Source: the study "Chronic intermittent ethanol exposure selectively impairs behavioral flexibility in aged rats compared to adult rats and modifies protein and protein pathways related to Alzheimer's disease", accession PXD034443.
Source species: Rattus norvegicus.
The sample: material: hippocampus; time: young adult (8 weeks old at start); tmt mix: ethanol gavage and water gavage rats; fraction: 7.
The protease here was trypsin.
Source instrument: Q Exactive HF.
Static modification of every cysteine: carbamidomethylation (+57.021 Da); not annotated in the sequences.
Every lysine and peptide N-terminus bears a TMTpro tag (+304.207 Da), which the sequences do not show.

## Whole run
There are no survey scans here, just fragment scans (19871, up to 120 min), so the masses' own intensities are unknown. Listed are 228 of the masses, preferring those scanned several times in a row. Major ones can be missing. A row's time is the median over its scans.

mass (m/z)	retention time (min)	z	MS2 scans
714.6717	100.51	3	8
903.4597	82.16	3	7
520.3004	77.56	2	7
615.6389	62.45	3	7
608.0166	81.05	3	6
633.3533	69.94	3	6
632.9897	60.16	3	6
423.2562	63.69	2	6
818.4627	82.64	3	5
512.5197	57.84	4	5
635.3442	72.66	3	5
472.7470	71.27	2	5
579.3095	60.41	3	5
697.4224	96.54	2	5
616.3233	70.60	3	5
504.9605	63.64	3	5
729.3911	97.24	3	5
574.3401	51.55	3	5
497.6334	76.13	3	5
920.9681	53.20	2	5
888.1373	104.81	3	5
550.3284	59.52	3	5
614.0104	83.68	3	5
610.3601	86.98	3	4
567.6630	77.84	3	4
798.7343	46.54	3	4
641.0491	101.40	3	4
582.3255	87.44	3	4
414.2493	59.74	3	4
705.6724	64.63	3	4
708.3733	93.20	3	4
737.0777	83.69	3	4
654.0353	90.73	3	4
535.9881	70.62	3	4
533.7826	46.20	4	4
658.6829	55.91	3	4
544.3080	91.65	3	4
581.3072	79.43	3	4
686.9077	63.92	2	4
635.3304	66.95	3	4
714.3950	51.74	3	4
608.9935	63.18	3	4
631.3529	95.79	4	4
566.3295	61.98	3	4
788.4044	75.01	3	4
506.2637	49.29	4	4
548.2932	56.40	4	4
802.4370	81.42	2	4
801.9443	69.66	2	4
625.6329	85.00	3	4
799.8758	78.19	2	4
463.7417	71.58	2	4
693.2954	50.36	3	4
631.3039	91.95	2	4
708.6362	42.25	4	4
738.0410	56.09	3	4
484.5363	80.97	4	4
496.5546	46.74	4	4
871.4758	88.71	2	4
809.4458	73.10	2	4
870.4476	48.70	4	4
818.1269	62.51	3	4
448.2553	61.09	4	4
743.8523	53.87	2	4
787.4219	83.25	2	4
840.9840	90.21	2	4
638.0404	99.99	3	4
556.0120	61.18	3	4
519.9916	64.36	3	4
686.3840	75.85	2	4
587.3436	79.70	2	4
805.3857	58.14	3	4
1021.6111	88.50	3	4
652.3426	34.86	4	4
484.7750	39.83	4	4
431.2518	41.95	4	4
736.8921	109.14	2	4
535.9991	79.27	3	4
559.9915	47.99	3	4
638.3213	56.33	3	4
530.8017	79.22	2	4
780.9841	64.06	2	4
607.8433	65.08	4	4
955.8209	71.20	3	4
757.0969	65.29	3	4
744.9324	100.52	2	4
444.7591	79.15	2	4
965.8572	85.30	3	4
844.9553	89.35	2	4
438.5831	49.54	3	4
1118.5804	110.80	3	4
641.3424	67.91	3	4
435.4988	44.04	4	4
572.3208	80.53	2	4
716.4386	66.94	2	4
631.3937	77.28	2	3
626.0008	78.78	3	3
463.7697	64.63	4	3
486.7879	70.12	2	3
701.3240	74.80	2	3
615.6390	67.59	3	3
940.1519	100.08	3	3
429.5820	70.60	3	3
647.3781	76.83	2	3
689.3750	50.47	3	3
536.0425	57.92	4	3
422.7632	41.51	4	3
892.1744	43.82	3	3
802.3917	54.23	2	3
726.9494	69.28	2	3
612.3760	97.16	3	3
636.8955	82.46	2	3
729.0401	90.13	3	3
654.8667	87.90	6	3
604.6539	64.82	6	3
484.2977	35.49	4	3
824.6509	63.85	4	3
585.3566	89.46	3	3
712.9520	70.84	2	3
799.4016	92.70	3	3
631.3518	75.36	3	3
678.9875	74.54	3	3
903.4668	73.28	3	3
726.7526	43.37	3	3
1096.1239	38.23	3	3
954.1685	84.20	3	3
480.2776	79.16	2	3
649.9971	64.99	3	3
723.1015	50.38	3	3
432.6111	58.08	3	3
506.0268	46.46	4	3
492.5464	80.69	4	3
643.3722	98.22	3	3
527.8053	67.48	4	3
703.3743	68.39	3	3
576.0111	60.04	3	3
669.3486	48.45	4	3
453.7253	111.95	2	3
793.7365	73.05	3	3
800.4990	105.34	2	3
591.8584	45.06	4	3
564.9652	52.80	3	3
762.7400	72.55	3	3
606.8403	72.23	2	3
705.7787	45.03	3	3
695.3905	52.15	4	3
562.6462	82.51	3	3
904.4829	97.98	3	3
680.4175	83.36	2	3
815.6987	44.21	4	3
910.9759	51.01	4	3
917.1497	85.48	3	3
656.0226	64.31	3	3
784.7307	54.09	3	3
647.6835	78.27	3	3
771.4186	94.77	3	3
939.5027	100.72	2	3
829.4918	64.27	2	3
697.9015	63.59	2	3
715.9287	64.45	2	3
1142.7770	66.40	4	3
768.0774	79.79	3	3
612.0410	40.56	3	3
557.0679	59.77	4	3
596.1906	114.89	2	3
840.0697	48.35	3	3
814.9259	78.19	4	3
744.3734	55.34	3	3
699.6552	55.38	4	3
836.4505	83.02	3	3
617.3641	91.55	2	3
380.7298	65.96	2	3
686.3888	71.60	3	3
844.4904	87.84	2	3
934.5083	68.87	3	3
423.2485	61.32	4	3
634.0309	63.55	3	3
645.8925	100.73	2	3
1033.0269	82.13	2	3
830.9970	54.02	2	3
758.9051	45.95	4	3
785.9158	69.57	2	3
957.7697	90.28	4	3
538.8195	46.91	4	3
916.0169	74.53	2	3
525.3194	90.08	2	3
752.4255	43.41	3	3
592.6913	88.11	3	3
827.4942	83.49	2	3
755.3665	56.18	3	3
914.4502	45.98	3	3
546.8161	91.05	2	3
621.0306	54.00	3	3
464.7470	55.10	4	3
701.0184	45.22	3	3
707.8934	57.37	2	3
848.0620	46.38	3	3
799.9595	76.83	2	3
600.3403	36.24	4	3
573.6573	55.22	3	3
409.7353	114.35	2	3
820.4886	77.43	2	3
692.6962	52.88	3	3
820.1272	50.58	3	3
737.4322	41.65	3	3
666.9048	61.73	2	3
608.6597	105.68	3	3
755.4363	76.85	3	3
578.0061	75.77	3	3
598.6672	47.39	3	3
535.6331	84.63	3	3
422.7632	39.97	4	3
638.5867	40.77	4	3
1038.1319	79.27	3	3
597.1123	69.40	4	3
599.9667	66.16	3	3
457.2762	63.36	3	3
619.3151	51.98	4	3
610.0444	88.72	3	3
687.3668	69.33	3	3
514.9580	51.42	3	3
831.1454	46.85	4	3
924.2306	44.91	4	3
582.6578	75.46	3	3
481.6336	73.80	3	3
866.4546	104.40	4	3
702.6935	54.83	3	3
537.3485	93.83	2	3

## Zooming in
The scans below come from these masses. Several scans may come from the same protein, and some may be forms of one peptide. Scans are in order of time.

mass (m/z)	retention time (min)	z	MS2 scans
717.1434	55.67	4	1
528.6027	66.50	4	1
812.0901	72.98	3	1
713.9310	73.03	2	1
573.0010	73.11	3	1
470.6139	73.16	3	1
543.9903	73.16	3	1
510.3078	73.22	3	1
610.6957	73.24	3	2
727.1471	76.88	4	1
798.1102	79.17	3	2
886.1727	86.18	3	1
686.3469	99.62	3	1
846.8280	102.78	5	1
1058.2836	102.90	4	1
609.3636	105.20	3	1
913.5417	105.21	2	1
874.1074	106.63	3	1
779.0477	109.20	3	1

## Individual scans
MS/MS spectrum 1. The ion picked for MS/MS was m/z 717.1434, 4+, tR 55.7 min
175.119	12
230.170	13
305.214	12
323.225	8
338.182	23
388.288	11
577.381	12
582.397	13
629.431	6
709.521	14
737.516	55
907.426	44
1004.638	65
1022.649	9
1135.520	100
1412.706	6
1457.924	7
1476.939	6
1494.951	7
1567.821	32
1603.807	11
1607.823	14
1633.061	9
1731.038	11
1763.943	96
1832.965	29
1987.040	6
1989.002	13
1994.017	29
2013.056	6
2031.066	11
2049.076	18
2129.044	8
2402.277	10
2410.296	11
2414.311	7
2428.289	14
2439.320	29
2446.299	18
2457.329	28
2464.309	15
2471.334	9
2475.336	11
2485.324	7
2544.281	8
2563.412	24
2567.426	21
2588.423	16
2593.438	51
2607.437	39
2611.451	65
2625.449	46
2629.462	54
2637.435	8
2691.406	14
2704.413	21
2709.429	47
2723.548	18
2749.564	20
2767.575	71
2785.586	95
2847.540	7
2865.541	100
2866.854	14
What each peak is:
| m/z | ion |
|---|---|
| 175.119 | y1 +R |
| 338.182 | y2 +Y |
| 907.426 | y7 |
| 1135.520 | y9 +PM |
| 1567.821 | y10 +K |
| 1763.943 | y12 +PV |
| 2129.044 | y15 +PTS(+79.97) |
| 737.516 | b1 +K |
| 1731.038 | b7 |
| 1832.965 | y13-H3PO4 |
| 2031.066 | y15-H3PO4 |
| 1004.638 | b4-H3PO4 |
| 1633.061 | b7-H3PO4 |
| 709.521 | a1 |
| 2865.541 | prec |
| 629.431 | int. PVK |
| 305.214 | whole tag |
Top hit: KPTS(+79.97)PVKPMPQNTEYR
Confidence in the match: probable
Source protein: Adenomatous polyposis coli protein (Apc, P70478)

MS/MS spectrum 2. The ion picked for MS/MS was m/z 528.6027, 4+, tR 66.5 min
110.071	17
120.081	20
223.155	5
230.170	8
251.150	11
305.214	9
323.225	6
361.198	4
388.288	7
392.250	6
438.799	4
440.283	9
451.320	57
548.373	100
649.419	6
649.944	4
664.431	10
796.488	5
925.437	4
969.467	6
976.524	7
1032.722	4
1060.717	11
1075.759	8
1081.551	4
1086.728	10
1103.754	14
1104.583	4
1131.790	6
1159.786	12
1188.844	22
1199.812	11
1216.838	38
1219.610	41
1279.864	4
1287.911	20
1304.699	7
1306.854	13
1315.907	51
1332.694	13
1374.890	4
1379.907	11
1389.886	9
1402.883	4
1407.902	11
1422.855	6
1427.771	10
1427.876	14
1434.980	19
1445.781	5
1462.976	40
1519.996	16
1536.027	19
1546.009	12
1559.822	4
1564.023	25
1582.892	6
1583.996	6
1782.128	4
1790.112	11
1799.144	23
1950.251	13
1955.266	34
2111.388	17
What each peak is:
| m/z | ion |
|---|---|
| 451.320 | y1 +K |
| 548.373 | y2 +P |
| 649.419 | y3 +T |
| 796.488 | y4 +F |
| 1103.754 | b4 |
| 1216.838 | b5 +I |
| 1315.907 | b6 +V |
| 1462.976 | b7 +F |
| 1564.023 | b8 +T |
| 438.799 | b2-NH3²⁺ |
| 1086.728 | b4-NH3 |
| 1199.812 | b5-NH3 |
| 649.944 | b6-NH3²⁺ |
| 1546.009 | b8-H2O |
| 1075.759 | a4 |
| 1188.844 | a5 |
| 1287.911 | a6 |
| 1434.980 | a7 |
| 1536.027 | a8 |
| 2111.388 | prec |
| 120.081 | immonium F |
| 305.214 | whole tag |
Top hit: RKPLIVFTPK
Confidence in the match: confident
Source protein: 2-oxoglutarate dehydrogenase complex component E1 (Ogdh, Q5XI78) (or a close relative)

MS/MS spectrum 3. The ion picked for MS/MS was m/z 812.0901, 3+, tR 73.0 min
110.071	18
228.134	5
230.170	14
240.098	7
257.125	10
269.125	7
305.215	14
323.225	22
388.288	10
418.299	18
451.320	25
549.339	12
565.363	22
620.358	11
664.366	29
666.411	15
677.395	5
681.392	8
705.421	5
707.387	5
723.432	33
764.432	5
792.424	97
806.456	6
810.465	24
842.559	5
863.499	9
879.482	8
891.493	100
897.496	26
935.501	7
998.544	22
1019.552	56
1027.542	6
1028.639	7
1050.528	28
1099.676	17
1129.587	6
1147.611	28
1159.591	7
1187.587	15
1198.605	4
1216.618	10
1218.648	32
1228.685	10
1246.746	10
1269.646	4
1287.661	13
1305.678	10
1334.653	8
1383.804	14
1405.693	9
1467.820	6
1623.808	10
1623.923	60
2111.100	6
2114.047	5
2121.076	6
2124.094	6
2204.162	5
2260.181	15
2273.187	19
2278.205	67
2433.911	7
What each peak is:
| m/z | ion |
|---|---|
| 451.320 | y1 +K |
| 565.363 | y2 +N |
| 666.411 | y3 +T |
| 723.432 | y4 +G |
| 810.465 | y5 +S |
| 897.496 | y6 +S |
| 998.544 | y7 +T |
| 1129.587 | y8 +M |
| 1216.618 | y9 +S |
| 1287.661 | y10 +A |
| 418.299 | b1 +I |
| 549.339 | b2 +M |
| 664.366 | b3 +D |
| 792.424 | b4 +Q |
| 891.493 | b5 +V |
| 1019.552 | b6 +Q |
| 1147.611 | b7 +Q |
| 1218.648 | b8 +A |
| 1305.678 | b9 +S |
| 705.421 | y4-H2O |
| 879.482 | y6-H2O |
| 1198.605 | y9-H2O |
| 1269.646 | y10-H2O |
| 764.432 | a4 |
| 863.499 | a5 |
| 228.134 | int. QV |
| 257.125 | int. QQ |
| 305.215 | whole tag |
Top hit: IMDQVQQASMTSSGTNK
Confidence in the match: confident
Source protein: Adenomatous polyposis coli protein (Apc, P70478)

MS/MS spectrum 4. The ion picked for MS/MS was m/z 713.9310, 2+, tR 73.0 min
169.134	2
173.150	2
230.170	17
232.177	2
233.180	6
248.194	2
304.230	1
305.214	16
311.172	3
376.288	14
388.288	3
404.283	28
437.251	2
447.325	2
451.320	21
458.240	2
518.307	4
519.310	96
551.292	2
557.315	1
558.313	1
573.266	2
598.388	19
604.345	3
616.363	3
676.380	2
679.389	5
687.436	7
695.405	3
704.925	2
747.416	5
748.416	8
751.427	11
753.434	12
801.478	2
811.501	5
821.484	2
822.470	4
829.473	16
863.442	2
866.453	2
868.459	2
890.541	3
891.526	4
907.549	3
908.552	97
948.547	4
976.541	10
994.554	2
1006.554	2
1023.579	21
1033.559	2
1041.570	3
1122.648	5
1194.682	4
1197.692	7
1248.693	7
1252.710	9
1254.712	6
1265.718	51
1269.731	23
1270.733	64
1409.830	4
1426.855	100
What each peak is:
| m/z | ion |
|---|---|
| 451.320 | y1 +K |
| 598.388 | y2 +F |
| 811.501 | y4 +VN |
| 908.552 | y5 +P |
| 1023.579 | y6 +D |
| 404.283 | b1 +V |
| 519.310 | b2 +D |
| 616.363 | b3 +P |
| 829.473 | b5 +VN |
| 976.541 | b6 +F |
| 695.405 | y3-NH3 |
| 891.526 | y5-NH3 |
| 1006.554 | y6-NH3 |
| 376.288 | a1 |
| 801.478 | a5 |
| 948.547 | a6 |
| 704.925 | prec-H2O²⁺ |
| 1426.855 | prec |
| 311.172 | int. PVN |
| 458.240 | int. PVNF |
| 305.214 | whole tag |
Top hit: VDPVNFK
Confidence in the match: confident
Source protein: Hemoglobin subunit alpha-1/2 (Hba1, P01946) (or a close relative)

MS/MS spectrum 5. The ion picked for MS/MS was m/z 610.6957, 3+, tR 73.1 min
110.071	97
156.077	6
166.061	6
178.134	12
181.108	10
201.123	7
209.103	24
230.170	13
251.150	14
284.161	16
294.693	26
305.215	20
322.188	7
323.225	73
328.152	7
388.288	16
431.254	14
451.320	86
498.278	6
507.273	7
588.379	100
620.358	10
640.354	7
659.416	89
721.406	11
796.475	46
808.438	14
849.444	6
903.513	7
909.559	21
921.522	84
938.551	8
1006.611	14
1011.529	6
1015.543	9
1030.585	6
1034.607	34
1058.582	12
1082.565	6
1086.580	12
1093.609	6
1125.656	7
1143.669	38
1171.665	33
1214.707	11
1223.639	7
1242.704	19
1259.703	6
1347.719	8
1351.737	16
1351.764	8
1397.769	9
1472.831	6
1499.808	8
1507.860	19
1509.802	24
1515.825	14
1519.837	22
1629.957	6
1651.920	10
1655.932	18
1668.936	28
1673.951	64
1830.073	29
What each peak is:
| m/z | ion |
|---|---|
| 451.320 | y1 +K |
| 588.379 | y2 +H |
| 294.693 | y2²⁺ |
| 659.416 | y3 +A |
| 796.475 | y4 +H |
| 909.559 | y5 +L |
| 921.522 | b6 |
| 1034.607 | b7 +L |
| 1171.665 | b8 +H |
| 1242.704 | b9 +A |
| 1093.609 | y7-H2O |
| 903.513 | b6-H2O |
| 1006.611 | a7 |
| 1143.669 | a8 |
| 1214.707 | a9 |
| 1830.073 | prec |
| 181.108 | int. HA-CO |
| 201.123 | int. LS |
| 209.103 | int. HA |
| 251.150 | int. LH |
| 322.188 | int. LHA |
| 110.071 | immonium H |
| 305.215 | whole tag |
Top hit: LSTLSDLHAHK
Confidence in the match: confident
Source protein: Hemoglobin subunit alpha-1/2 (Hba1, P01946) (or a close relative)

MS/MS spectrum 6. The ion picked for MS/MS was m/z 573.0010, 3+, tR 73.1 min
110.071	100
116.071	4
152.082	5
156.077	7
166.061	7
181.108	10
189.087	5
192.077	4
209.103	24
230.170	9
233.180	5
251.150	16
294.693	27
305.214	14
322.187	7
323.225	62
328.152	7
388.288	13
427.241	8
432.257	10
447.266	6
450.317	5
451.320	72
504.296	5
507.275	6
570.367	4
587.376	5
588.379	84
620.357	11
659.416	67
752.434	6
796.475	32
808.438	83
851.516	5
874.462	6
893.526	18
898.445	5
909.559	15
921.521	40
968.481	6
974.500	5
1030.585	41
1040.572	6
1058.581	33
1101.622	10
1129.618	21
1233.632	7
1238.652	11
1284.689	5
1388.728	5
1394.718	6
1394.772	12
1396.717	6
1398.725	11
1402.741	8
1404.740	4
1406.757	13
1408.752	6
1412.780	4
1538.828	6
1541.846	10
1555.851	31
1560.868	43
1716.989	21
Against scan 5, the neutral mass is about 113.08 Da lighter. Shared peaks include that scan's y1, y2, y2²⁺, y3, y4 and y5. Moved by the same mass: that scan's b6 to 808.438 (b5 here), b7 to 921.521 (b6 here), b8 to 1058.581 (b7 here), b9 to 1129.618 (b8 here).
What each peak is:
| m/z | ion |
|---|---|
| 451.320 | y1 +K |
| 588.379 | y2 +H |
| 294.693 | y2²⁺ |
| 659.416 | y3 +A |
| 796.475 | y4 +H |
| 909.559 | y5 +L |
| 808.438 | b5 |
| 921.521 | b6 +L |
| 1058.581 | b7 +H |
| 1129.618 | b8 +A |
| 570.367 | y2-H2O |
| 1040.572 | b7-H2O |
| 893.526 | a6 |
| 1030.585 | a7 |
| 1101.622 | a8 |
| 1716.989 | prec |
| 181.108 | int. HA-CO |
| 209.103 | int. HA |
| 251.150 | int. LH |
| 322.187 | int. LHA |
| 110.071 | immonium H |
| 305.214 | whole tag |
Top hit: STLSDLHAHK
Confidence in the match: confident
Source protein: Hemoglobin subunit alpha-1/2 (Hba1, P01946) (or a close relative)

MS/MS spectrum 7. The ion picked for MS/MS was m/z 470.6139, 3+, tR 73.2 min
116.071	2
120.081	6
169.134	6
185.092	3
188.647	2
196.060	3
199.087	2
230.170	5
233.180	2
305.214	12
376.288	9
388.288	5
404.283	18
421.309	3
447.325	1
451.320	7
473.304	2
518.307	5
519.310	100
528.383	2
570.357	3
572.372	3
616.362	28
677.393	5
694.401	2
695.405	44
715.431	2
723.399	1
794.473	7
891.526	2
Compared with scan 4, the neutral mass is about 17.03 Da lighter. Recurring here: scan 4's b1, b2, b3 and y1. Shifted by that mass: that scan's y4 to 794.473, y5 to 891.526.
What each peak is:
| m/z | ion |
|---|---|
| 451.320 | y1 +K |
| 695.405 | y3 +N(-17.03)F |
| 794.473 | y4 +V |
| 891.526 | y5 +P |
| 404.283 | b1 +V |
| 519.310 | b2 +D |
| 616.362 | b3 +P |
| 715.431 | b4 +V |
| 677.393 | y3-H2O |
| 376.288 | a1 |
| 120.081 | immonium F |
| 305.214 | whole tag |
Top hit: VDPVN(-17.03)FK
Confidence in the match: likely
Source protein: Hemoglobin subunit alpha-1/2 (Hba1, P01946) (or a close relative), if the peptide is right

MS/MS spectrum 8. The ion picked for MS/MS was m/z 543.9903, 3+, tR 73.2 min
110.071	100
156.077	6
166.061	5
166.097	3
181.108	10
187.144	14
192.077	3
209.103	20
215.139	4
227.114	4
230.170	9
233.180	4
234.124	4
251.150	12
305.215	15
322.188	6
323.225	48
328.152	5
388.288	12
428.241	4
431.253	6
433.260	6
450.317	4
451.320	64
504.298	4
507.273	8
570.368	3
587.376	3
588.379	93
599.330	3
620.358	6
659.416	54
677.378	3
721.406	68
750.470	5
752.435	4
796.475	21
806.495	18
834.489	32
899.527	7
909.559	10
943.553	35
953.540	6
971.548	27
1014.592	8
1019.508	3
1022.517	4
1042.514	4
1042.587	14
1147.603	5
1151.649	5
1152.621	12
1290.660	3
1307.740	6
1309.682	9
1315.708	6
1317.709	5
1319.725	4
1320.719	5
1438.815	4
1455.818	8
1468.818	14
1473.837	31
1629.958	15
Against scan 6, this peptide measures about 87.03 Da lighter. Shared peaks include that scan's y1, y2, y3, y4 and y5. Moved by the same mass: scan 6's b5 to 721.406 (b4 here), b6 to 834.489 (b5 here), b7 to 971.548 (b6 here), b8 to 1042.587 (b7 here).
What each peak is:
| m/z | ion |
|---|---|
| 451.320 | y1 +K |
| 588.379 | y2 +H |
| 659.416 | y3 +A |
| 796.475 | y4 +H |
| 909.559 | y5 +L |
| 721.406 | b4 |
| 834.489 | b5 +L |
| 971.548 | b6 +H |
| 1042.587 | b7 +A |
| 570.368 | y2-H2O |
| 953.540 | b6-H2O |
| 806.495 | a5 |
| 943.553 | a6 |
| 1014.592 | a7 |
| 1629.958 | prec |
| 181.108 | int. HA-CO |
| 209.103 | int. HA |
| 251.150 | int. LH |
| 322.188 | int. LHA |
| 110.071 | immonium H |
| 305.215 | whole tag |
Top hit: TLSDLHAHK
Confidence in the match: confident
Source protein: Hemoglobin subunit alpha-1/2 (Hba1, P01946) (or a close relative)

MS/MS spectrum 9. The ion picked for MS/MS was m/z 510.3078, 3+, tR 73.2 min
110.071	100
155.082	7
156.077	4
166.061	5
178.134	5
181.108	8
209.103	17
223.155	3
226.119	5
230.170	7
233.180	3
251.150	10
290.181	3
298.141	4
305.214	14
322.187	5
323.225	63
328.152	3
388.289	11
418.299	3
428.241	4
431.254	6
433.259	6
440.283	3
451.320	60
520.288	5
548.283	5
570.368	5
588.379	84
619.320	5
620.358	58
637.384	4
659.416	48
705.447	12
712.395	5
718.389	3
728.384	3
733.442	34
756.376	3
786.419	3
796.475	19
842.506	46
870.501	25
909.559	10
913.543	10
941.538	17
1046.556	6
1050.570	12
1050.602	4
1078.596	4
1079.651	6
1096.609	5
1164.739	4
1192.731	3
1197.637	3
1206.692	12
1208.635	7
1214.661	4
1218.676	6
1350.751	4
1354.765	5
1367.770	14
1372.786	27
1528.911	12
Against scan 8, this peptide measures about 101.05 Da lighter. Shared peaks include scan 8's y1, y2, y3, y4 and y5. Moved by the same mass: that scan's b4 to 620.358 (b3 here), b5 to 733.442 (b4 here), b6 to 870.501 (b5 here), b7 to 941.538 (b6 here).
What each peak is:
| m/z | ion |
|---|---|
| 451.320 | y1 +K |
| 588.379 | y2 +H |
| 659.416 | y3 +A |
| 796.475 | y4 +H |
| 909.559 | y5 +L |
| 418.299 | b1 +L |
| 620.358 | b3 +SD |
| 733.442 | b4 +L |
| 870.501 | b5 +H |
| 941.538 | b6 +A |
| 1078.596 | b7 +H |
| 570.368 | y2-H2O |
| 705.447 | a4 |
| 842.506 | a5 |
| 913.543 | a6 |
| 1050.602 | a7 |
| 1528.911 | prec |
| 181.108 | int. HA-CO |
| 209.103 | int. HA |
| 223.155 | int. LH-CO |
| 251.150 | int. LH |
| 322.187 | int. LHA |
| 110.071 | immonium H |
| 305.214 | whole tag |
Top hit: LSDLHAHK
Confidence in the match: confident
Source protein: Hemoglobin subunit alpha-1/2 (Hba1, P01946) (or a close relative)

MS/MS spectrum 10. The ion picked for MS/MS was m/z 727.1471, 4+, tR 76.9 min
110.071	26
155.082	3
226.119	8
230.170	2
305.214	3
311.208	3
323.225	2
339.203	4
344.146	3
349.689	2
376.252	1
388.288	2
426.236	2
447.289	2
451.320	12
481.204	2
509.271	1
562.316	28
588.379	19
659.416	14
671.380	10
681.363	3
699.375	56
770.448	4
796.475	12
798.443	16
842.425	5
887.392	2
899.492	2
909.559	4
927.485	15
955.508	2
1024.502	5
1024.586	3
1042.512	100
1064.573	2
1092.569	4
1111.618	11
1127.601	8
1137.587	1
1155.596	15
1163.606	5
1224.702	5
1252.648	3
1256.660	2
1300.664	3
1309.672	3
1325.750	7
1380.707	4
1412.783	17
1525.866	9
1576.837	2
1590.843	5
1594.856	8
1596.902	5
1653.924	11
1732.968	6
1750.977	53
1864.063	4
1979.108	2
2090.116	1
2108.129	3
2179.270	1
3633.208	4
Against scan 5, the neutral mass is about 1075.49 Da heavier. Shared peaks include scan 5's y1, y2, y3, y4 and y5.
What each peak is:
| m/z | ion |
|---|---|
| 451.320 | y1 +K |
| 588.379 | y2 +H |
| 659.416 | y3 +A |
| 796.475 | y4 +H |
| 909.559 | y5 +L |
| 1024.586 | y6 +D |
| 1111.618 | y7 +S |
| 1224.702 | y8 +L |
| 1325.750 | y9 +T |
| 1412.783 | y10 +S |
| 1525.866 | y11 +L |
| 1596.902 | y12 +A |
| 1653.924 | y13 +G |
| 1750.977 | y14 +P |
| 1864.063 | y15 +L |
| 2108.129 | y17 +ED |
| 376.252 | b1 +A |
| 447.289 | b2 +A |
| 562.316 | b3 +D |
| 699.375 | b4 +H |
| 798.443 | b5 +V |
| 927.485 | b6 +E |
| 1042.512 | b7 +D |
| 1155.596 | b8 +L |
| 1252.648 | b9 +P |
| 1309.672 | b10 +G |
| 1380.707 | b11 +A |
| 1732.968 | y14-H2O |
| 2090.116 | y17-H2O |
| 1256.660 | y21-H2O²⁺ |
| 681.363 | b4-H2O |
| 1024.502 | b7-H2O |
| 1137.587 | b8-H2O |
| 671.380 | a4 |
| 770.448 | a5 |
| 899.492 | a6 |
| 1127.601 | a8 |
| 155.082 | int. PG |
| 226.119 | int. PGA |
| 339.203 | int. LPGA |
| 344.146 | int. VED |
| 426.236 | int. PGALS |
| 481.204 | int. DHVE |
| 110.071 | immonium H |
| 305.214 | whole tag |
Top hit: AADHVEDLPGALSTLSDLHAHK
Confidence in the match: confident
Source protein: Hemoglobin subunit alpha-1/2 (Hba1, P01946) (or a close relative)

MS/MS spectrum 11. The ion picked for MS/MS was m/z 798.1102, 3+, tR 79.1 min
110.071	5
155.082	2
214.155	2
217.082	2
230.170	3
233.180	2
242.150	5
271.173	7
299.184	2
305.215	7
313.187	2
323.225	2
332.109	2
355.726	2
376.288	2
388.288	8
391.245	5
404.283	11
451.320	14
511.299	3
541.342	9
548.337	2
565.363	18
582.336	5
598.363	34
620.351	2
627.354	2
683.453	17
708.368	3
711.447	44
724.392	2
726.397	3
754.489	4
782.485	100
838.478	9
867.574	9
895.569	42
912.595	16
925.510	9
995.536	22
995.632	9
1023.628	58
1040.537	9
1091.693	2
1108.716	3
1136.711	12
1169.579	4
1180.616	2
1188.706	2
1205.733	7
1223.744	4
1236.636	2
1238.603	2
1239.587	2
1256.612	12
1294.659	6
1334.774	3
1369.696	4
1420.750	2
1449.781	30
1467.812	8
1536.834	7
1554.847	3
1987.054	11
What each peak is:
| m/z | ion |
|---|---|
| 451.320 | y1 +K |
| 565.363 | y2 +N |
| 838.478 | y4 +LC |
| 925.510 | y5 +S |
| 1040.537 | y6 +D |
| 1169.579 | y7 +E |
| 1256.612 | y8 +S |
| 1369.696 | y9 +I |
| 404.283 | b1 +V |
| 541.342 | b2 +H |
| 271.173 | b2²⁺ |
| 598.363 | b3 +G |
| 711.447 | b4 +L |
| 782.485 | b5 +A |
| 895.569 | b6 +L |
| 1023.628 | b7 +Q |
| 1136.711 | b8 +I |
| 1223.744 | b9 +S |
| 1467.812 | b11 +ED |
| 1554.847 | b12 +S |
| 548.337 | y2-NH3 |
| 708.368 | y3-NH3 |
| 1238.603 | y8-H2O |
| 1239.587 | y8-NH3 |
| 1205.733 | b9-H2O |
| 1334.774 | b10-H2O |
| 1536.834 | b12-H2O |
| 376.288 | a1 |
| 683.453 | a4 |
| 754.489 | a5 |
| 867.574 | a6 |
| 995.632 | a7 |
| 1108.716 | a8 |
| 214.155 | int. LQ-CO |
| 217.082 | int. SE |
| 242.150 | int. LQ |
| 313.187 | int. ALQ |
| 332.109 | int. SED |
| 110.071 | immonium H |
| 305.215 | whole tag |
Top hit: VHGLALQISEDSLCNK
Confidence in the match: confident
Source protein: Monofunctional C1-tetrahydrofolate synthase, mitochondrial (Mthfd1l, B2GUZ3)

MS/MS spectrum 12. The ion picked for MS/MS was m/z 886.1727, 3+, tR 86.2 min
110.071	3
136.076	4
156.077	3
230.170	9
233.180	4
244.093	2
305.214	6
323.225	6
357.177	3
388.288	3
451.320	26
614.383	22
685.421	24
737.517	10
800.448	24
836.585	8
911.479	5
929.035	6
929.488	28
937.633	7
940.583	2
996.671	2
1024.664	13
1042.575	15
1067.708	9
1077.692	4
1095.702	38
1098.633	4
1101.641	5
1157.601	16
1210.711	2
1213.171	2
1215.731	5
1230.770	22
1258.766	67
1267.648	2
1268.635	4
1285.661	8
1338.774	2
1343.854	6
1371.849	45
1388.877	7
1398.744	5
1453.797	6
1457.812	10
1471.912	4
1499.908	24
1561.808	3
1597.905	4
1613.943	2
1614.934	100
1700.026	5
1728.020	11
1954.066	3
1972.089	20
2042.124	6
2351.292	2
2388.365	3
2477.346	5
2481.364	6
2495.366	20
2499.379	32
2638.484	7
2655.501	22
What each peak is:
| m/z | ion |
|---|---|
| 451.320 | y1 +K |
| 614.383 | y2 +Y |
| 685.421 | y3 +A |
| 800.448 | y4 +D |
| 929.488 | y5 +E |
| 1042.575 | y6 +I |
| 1157.601 | y7 +D |
| 1285.661 | y8 +Q |
| 1398.744 | y9 +L |
| 1561.808 | y10 +Y |
| 737.517 | b1 +K |
| 836.585 | b2 +V |
| 937.633 | b3 +T |
| 1024.664 | b4 +S |
| 1095.702 | b5 +A |
| 1258.766 | b6 +Y |
| 1371.849 | b7 +L |
| 1499.908 | b8 +Q |
| 1614.934 | b9 +D |
| 1728.020 | b10 +I |
| 929.035 | b11²⁺ +E |
| 1972.089 | b12 +D |
| 911.479 | y5-H2O |
| 1267.648 | y8-H2O |
| 1268.635 | y8-NH3 |
| 1077.692 | b5-H2O |
| 1597.905 | b9-NH3 |
| 1954.066 | b12-H2O |
| 996.671 | a4 |
| 1067.708 | a5 |
| 1230.770 | a6 |
| 1343.854 | a7 |
| 1471.912 | a8 |
| 1700.026 | a10 |
| 244.093 | int. QD |
| 357.177 | int. LQD |
| 136.076 | immonium Y |
| 305.214 | whole tag |
Top hit: KVTSAYLQDIEDAYK
Confidence in the match: confident
Source protein: NADH dehydrogenase [ubiquinone] 1 alpha subcomplex subunit 10, mitochondrial (Ndufa10, Q561S0)

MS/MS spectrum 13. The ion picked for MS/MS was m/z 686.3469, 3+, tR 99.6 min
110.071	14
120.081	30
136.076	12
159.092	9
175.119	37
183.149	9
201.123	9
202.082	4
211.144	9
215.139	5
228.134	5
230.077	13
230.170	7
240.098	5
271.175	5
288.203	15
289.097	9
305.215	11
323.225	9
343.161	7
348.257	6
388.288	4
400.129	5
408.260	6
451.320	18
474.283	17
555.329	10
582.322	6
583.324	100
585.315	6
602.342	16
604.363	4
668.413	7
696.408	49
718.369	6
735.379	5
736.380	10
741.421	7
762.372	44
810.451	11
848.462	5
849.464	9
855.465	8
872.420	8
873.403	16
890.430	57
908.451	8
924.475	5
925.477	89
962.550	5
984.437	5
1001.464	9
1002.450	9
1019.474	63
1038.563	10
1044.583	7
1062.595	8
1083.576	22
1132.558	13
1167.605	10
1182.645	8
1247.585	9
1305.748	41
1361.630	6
What each peak is:
| m/z | ion |
|---|---|
| 175.119 | y1 +R |
| 288.203 | y2 +I |
| 474.283 | y3 +W |
| 602.342 | y4 +Q |
| 762.372 | y5 +C |
| 890.430 | y6 +Q |
| 1019.474 | y7 +E |
| 1132.558 | y8 +L |
| 1247.585 | y9 +D |
| 1361.630 | y10 +N |
| 583.324 | b2 +MF |
| 696.408 | b3 +I |
| 810.451 | b4 +N |
| 925.477 | b5 +D |
| 1038.563 | b6 +L |
| 1167.605 | b7 +E |
| 271.175 | y2-NH3 |
| 585.315 | y4-NH3 |
| 873.403 | y6-NH3 |
| 1001.464 | y7-H2O |
| 1002.450 | y7-NH3 |
| 908.451 | b5-NH3 |
| 408.260 | a1 |
| 555.329 | a2 |
| 668.413 | a3 |
| 202.082 | int. ND-CO |
| 228.134 | int. IN |
| 230.077 | int. ND |
| 289.097 | int. QC |
| 343.161 | int. IND |
| 120.081 | immonium F |
| 159.092 | immonium W |
| 305.215 | whole tag |
Top hit: MFINDLEQCQWIR
Confidence in the match: confident
Source protein: 2-oxoglutarate dehydrogenase complex component E1 (Ogdh, Q5XI78)

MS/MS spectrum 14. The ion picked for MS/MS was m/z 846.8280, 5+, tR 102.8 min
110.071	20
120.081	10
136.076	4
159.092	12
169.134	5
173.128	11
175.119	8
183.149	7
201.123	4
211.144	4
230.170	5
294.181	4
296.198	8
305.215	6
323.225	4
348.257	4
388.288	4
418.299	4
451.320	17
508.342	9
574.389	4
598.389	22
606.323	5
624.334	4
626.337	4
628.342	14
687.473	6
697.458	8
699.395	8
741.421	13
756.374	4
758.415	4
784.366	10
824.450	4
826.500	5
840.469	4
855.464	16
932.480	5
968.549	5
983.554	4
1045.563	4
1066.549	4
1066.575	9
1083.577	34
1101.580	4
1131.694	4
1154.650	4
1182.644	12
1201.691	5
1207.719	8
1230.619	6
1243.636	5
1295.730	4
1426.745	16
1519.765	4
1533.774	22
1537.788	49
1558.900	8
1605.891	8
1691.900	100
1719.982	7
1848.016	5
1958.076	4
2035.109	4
What each peak is:
| m/z | ion |
|---|---|
| 175.119 | y1 +R |
| 626.337 | y6 |
| 840.469 | y8 +TI |
| 1101.580 | y10 +NF |
| 1230.619 | y11 +E |
| 1426.745 | y13 +PV |
| 624.334 | b3 +SMT |
| 784.366 | b4 +C |
| 1083.577 | y10-H2O |
| 606.323 | b3-H2O |
| 756.374 | a4 |
| 110.071 | immonium H |
| 120.081 | immonium F |
| 305.215 | whole tag |
Top hit: SMTCPSTGLEEDILTHIGNVASSVPVENFTIHGGLSR
Confidence in the match: possible
Source protein: 2-oxoglutarate dehydrogenase complex component E1 (Ogdh, Q5XI78), if the peptide is right

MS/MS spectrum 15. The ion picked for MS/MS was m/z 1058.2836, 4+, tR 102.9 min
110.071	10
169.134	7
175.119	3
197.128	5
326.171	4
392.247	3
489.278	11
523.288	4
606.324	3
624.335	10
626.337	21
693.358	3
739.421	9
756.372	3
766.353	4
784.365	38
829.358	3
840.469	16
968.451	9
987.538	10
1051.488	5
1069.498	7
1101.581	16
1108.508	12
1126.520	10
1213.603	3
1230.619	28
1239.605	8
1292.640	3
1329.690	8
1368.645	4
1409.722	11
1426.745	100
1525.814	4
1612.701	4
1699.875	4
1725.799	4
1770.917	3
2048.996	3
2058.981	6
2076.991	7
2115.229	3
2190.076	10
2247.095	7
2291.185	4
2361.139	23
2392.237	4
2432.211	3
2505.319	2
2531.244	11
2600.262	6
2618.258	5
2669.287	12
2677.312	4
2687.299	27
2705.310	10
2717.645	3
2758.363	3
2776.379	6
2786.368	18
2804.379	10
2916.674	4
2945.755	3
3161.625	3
What each peak is:
| m/z | ion |
|---|---|
| 175.119 | y1 +R |
| 489.278 | y5 |
| 626.337 | y6 +H |
| 739.421 | y7 +I |
| 840.469 | y8 +T |
| 987.538 | y9 +F |
| 1101.581 | y10 +N |
| 1230.619 | y11 +E |
| 1329.690 | y12 +V |
| 1426.745 | y13 +P |
| 1525.814 | y14 +V |
| 1699.875 | y16 +SS |
| 1770.917 | y17 +A |
| 2291.185 | y22 |
| 2392.237 | y23 +T |
| 2505.319 | y24 +L |
| 3161.625 | y30 |
| 392.247 | b1 +S |
| 523.288 | b2 +M |
| 624.335 | b3 +T |
| 784.365 | b4 +C |
| 968.451 | b6 +PS |
| 1069.498 | b7 +T |
| 1126.520 | b8 +G |
| 1239.605 | b9 +L |
| 1368.645 | b10 +E |
| 1725.799 | b13 +EDI |
| 2076.991 | b16 +LTH |
| 2190.076 | b17 +I |
| 2247.095 | b18 +G |
| 2361.139 | b19 +N |
| 2531.244 | b21 +VA |
| 2618.258 | b22 +S |
| 2705.310 | b23 +S |
| 2804.379 | b24 +V |
| 1213.603 | y11-NH3 |
| 1409.722 | y13-NH3 |
| 606.324 | b3-H2O |
| 766.353 | b4-H2O |
| 1051.488 | b7-H2O |
| 1108.508 | b8-H2O |
| 2058.981 | b16-H2O |
| 2600.262 | b22-H2O |
| 2687.299 | b23-H2O |
| 2786.368 | b24-H2O |
| 756.372 | a4 |
| 2048.996 | a16 |
| 2677.312 | a23 |
| 2776.379 | a24 |
| 169.134 | int. VP-CO |
| 197.128 | int. VP |
| 326.171 | int. PVE |
| 110.071 | immonium H |
Top hit: SMTCPSTGLEEDILTHIGNVASSVPVENFTIHGGLSR
Confidence in the match: confident
Source protein: 2-oxoglutarate dehydrogenase complex component E1 (Ogdh, Q5XI78)

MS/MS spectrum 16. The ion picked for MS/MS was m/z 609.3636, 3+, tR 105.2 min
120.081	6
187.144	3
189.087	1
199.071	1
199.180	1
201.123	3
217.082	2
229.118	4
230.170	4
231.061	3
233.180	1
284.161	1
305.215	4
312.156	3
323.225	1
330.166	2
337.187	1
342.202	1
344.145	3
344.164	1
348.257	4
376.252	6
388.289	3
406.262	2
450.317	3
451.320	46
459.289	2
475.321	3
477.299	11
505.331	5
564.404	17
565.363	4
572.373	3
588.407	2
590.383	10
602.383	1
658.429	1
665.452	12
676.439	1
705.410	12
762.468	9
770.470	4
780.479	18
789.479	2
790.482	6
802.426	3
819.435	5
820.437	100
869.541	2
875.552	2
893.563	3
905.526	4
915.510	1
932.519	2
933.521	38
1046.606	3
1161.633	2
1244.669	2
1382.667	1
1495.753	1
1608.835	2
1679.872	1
What each peak is:
| m/z | ion |
|---|---|
| 451.320 | y1 +K |
| 564.404 | y2 +L |
| 665.452 | y3 +T |
| 780.479 | y4 +D |
| 893.563 | y5 +L |
| 376.252 | b1 +A |
| 477.299 | b2 +T |
| 590.383 | b3 +L |
| 705.410 | b4 +D |
| 820.437 | b5 +D |
| 933.521 | b6 +L |
| 1046.606 | b7 +L |
| 1161.633 | b8 +D |
| 762.468 | y4-H2O |
| 875.552 | y5-H2O |
| 459.289 | b2-H2O |
| 572.373 | b3-H2O |
| 802.426 | b5-H2O |
| 915.510 | b6-H2O |
| 1244.669 | b9-H2O |
| 348.257 | a1 |
| 905.526 | a6 |
| 189.087 | int. DT-CO |
| 199.071 | int. DT-H2O |
| 201.123 | int. LD-CO |
| 217.082 | int. DT |
| 229.118 | int. LD |
| 231.061 | int. DD |
| 312.156 | int. TLD-H2O |
| 330.166 | int. TLD |
| 342.202 | int. DLL |
| 344.145 | int. LDD |
| 305.215 | whole tag |
Top hit: ATLDDLLDTLK
Confidence in the match: confident
Source protein: 5-azacytidine induced gene 1 (Predicted), isoform CRA_a (Cep131, A6HLA8)

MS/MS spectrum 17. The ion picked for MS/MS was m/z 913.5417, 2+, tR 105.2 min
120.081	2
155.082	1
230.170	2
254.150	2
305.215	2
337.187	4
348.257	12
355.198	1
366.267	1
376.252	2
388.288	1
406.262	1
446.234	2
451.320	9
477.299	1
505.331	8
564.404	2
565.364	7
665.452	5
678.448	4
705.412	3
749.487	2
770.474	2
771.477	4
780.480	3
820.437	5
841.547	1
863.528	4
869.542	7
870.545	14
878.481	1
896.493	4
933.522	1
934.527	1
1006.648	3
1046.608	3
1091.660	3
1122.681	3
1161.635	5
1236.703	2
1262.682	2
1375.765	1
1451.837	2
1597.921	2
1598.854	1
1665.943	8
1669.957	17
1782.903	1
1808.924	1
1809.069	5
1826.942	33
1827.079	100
The same neutral mass as scan 16, at another charge and at about the same time. Recurring here: that scan's b5, b6, b7, b8, y1, y2, y3 and y4.
What each peak is:
| m/z | ion |
|---|---|
| 451.320 | y1 +K |
| 564.404 | y2 +L |
| 665.452 | y3 +T |
| 780.480 | y4 +D |
| 1006.648 | y6 +LL |
| 1236.703 | y8 +DD |
| 376.252 | b1 +A |
| 477.299 | b2 +T |
| 705.412 | b4 +LD |
| 820.437 | b5 +D |
| 933.522 | b6 +L |
| 1046.608 | b7 +L |
| 1161.635 | b8 +D |
| 1262.682 | b9 +T |
| 1375.765 | b10 +L |
| 348.257 | a1 |
| 305.215 | whole tag |
Top hit: ATLDDLLDTLK
Confidence in the match: confident
Source protein: 5-azacytidine induced gene 1 (Predicted), isoform CRA_a (Cep131, A6HLA8)
Probable second peptide in the scan: TVPPAVPGVTFLSGGQSEEEASINLNAINK (4+, m/z 912.75): b2 505.331, y2 565.364, y3 678.448, y4 749.487, b5 770.474, y5 863.528, b6 869.542, b9 1122.681

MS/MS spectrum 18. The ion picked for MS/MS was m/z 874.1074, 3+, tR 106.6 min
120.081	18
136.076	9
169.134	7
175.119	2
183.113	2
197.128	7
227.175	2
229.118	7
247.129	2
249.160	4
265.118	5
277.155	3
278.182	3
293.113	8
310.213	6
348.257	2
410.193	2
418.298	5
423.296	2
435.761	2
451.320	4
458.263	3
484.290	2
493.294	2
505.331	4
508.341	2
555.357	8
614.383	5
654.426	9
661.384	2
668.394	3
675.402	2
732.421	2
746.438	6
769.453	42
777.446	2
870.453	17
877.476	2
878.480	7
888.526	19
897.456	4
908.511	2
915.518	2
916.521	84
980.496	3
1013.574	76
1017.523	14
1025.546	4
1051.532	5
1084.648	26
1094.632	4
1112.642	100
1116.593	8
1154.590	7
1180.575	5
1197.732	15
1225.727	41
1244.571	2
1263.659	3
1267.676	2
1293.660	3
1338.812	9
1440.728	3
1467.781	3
What each peak is:
| m/z | ion |
|---|---|
| 175.119 | y1 +R |
| 897.456 | y7 |
| 1244.571 | y10 +EAM(+15.99) |
| 505.331 | b2 +SI |
| 668.394 | b3 +Y |
| 870.453 | b5 +SD |
| 1017.523 | b6 +F |
| 1116.593 | b7 +V |
| 1263.659 | b8 +F |
| 980.496 | y8-CH4SO |
| 1051.532 | y9-CH4SO |
| 1180.575 | y10-CH4SO |
| 1293.660 | y11-CH4SO |
| 1440.728 | y12-CH4SO |
| 120.081 | immonium F |
| 136.076 | immonium Y |
Top hit: SIYSDFVFLEAM(+15.99)YNQGFIR
Confidence in the match: probable
Source protein: NADH dehydrogenase [ubiquinone] 1 alpha subcomplex subunit 10, mitochondrial (Ndufa10, Q561S0)

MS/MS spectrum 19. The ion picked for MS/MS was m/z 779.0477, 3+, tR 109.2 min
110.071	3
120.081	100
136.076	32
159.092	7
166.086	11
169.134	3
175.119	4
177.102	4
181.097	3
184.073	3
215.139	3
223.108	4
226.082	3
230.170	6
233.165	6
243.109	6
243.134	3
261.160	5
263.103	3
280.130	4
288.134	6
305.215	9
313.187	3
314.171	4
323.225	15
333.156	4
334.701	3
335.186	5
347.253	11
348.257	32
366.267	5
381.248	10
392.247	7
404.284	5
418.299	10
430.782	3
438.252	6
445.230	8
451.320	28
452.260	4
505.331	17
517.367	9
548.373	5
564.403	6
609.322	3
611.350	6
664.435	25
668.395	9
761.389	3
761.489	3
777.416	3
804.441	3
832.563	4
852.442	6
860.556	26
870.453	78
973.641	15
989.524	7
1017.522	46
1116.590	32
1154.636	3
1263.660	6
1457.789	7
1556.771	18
Relative to scan 18, this peptide measures about 285.18 Da lighter. Recurring here: that scan's b2, b3, b5, b6, b7 and b8.
What each peak is:
| m/z | ion |
|---|---|
| 166.086 | y1 +F |
| 223.108 | y2 +G |
| 392.247 | b1 +S |
| 505.331 | b2 +I |
| 668.395 | b3 +Y |
| 870.453 | b5 +SD |
| 1017.522 | b6 +F |
| 1116.590 | b7 +V |
| 1263.660 | b8 +F |
| 333.156 | y3-H2O |
| 852.442 | b5-H2O |
| 989.524 | a6 |
| 215.139 | int. LE-CO |
| 233.165 | int. FL-CO |
| 243.109 | int. NQ |
| 243.134 | int. LE |
| 261.160 | int. FL |
| 263.103 | int. DF |
| 314.171 | int. LEA |
| 120.081 | immonium F |
| 136.076 | immonium Y |
| 305.215 | whole tag |
Top hit: SIYSDFVFLEAMYNQGF
Confidence in the match: confident
Source protein: NADH dehydrogenase [ubiquinone] 1 alpha subcomplex subunit 10, mitochondrial (Ndufa10, Q561S0)

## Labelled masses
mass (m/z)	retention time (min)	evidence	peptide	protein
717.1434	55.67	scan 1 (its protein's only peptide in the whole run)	KPTS(+79.97)PVKPMPQNTEYR	Apc (rests on one peptide)
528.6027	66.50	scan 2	RKPLIVFTPK	Ogdh (or a close relative)
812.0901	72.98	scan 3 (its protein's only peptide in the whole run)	IMDQVQQASMTSSGTNK	Apc (rests on one peptide)
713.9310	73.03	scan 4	VDPVNFK	Hba1 (or a close relative)
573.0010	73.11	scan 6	STLSDLHAHK	Hba1 (or a close relative)
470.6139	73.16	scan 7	VDPVN(-17.03)FK (uncertain)	Hba1 (or a close relative), if the peptide is right
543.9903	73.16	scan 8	TLSDLHAHK	Hba1 (or a close relative)
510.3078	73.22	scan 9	LSDLHAHK	Hba1 (or a close relative)
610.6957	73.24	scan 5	LSTLSDLHAHK	Hba1 (or a close relative)
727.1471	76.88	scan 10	AADHVEDLPGALSTLSDLHAHK	Hba1 (or a close relative)
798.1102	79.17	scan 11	VHGLALQISEDSLCNK	Mthfd1l
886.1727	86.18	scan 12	KVTSAYLQDIEDAYK	Ndufa10
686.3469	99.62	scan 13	MFINDLEQCQWIR	Ogdh
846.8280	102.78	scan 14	SMTCPSTGLEEDILTHIGNVASSVPVENFTIHGGLSR (uncertain)	Ogdh, if the peptide is right
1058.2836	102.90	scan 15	SMTCPSTGLEEDILTHIGNVASSVPVENFTIHGGLSR	Ogdh
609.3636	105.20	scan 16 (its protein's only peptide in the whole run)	ATLDDLLDTLK	Cep131 (rests on one peptide)
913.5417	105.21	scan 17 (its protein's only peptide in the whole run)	ATLDDLLDTLK	Cep131 (rests on one peptide)
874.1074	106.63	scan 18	SIYSDFVFLEAM(+15.99)YNQGFIR	Ndufa10
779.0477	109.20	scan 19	SIYSDFVFLEAMYNQGF	Ndufa10

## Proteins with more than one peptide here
- Scans 1 and 3: 2 peptides of Adenomatous polyposis coli protein (Apc, P70478). These scans cover residues 1744-1760 and 1769-1784 of its 2842 residues.
- Scans 2, 13 and 15: 3 peptides of 2-oxoglutarate dehydrogenase complex component E1 (Ogdh, Q5XI78). These scans cover residues 223-235, 601-637 and 851-860 of its 1023 residues. 1 of the peptides could also come from a close relative. Scan 14 may belong here too.
- Scans 4, 5, 6, 8, 9 and 10: 6 peptides of Hemoglobin subunit alpha-1/2 (Hba1, P01946). These scans cover residues 70-91 and 94-100 of its 142 residues. Scan 7 may belong here too.
- Scans 12, 18 and 19: 3 peptides of NADH dehydrogenase [ubiquinone] 1 alpha subcomplex subunit 10, mitochondrial (Ndufa10, Q561S0). These scans cover residues 162-180 and 228-242 of its 355 residues.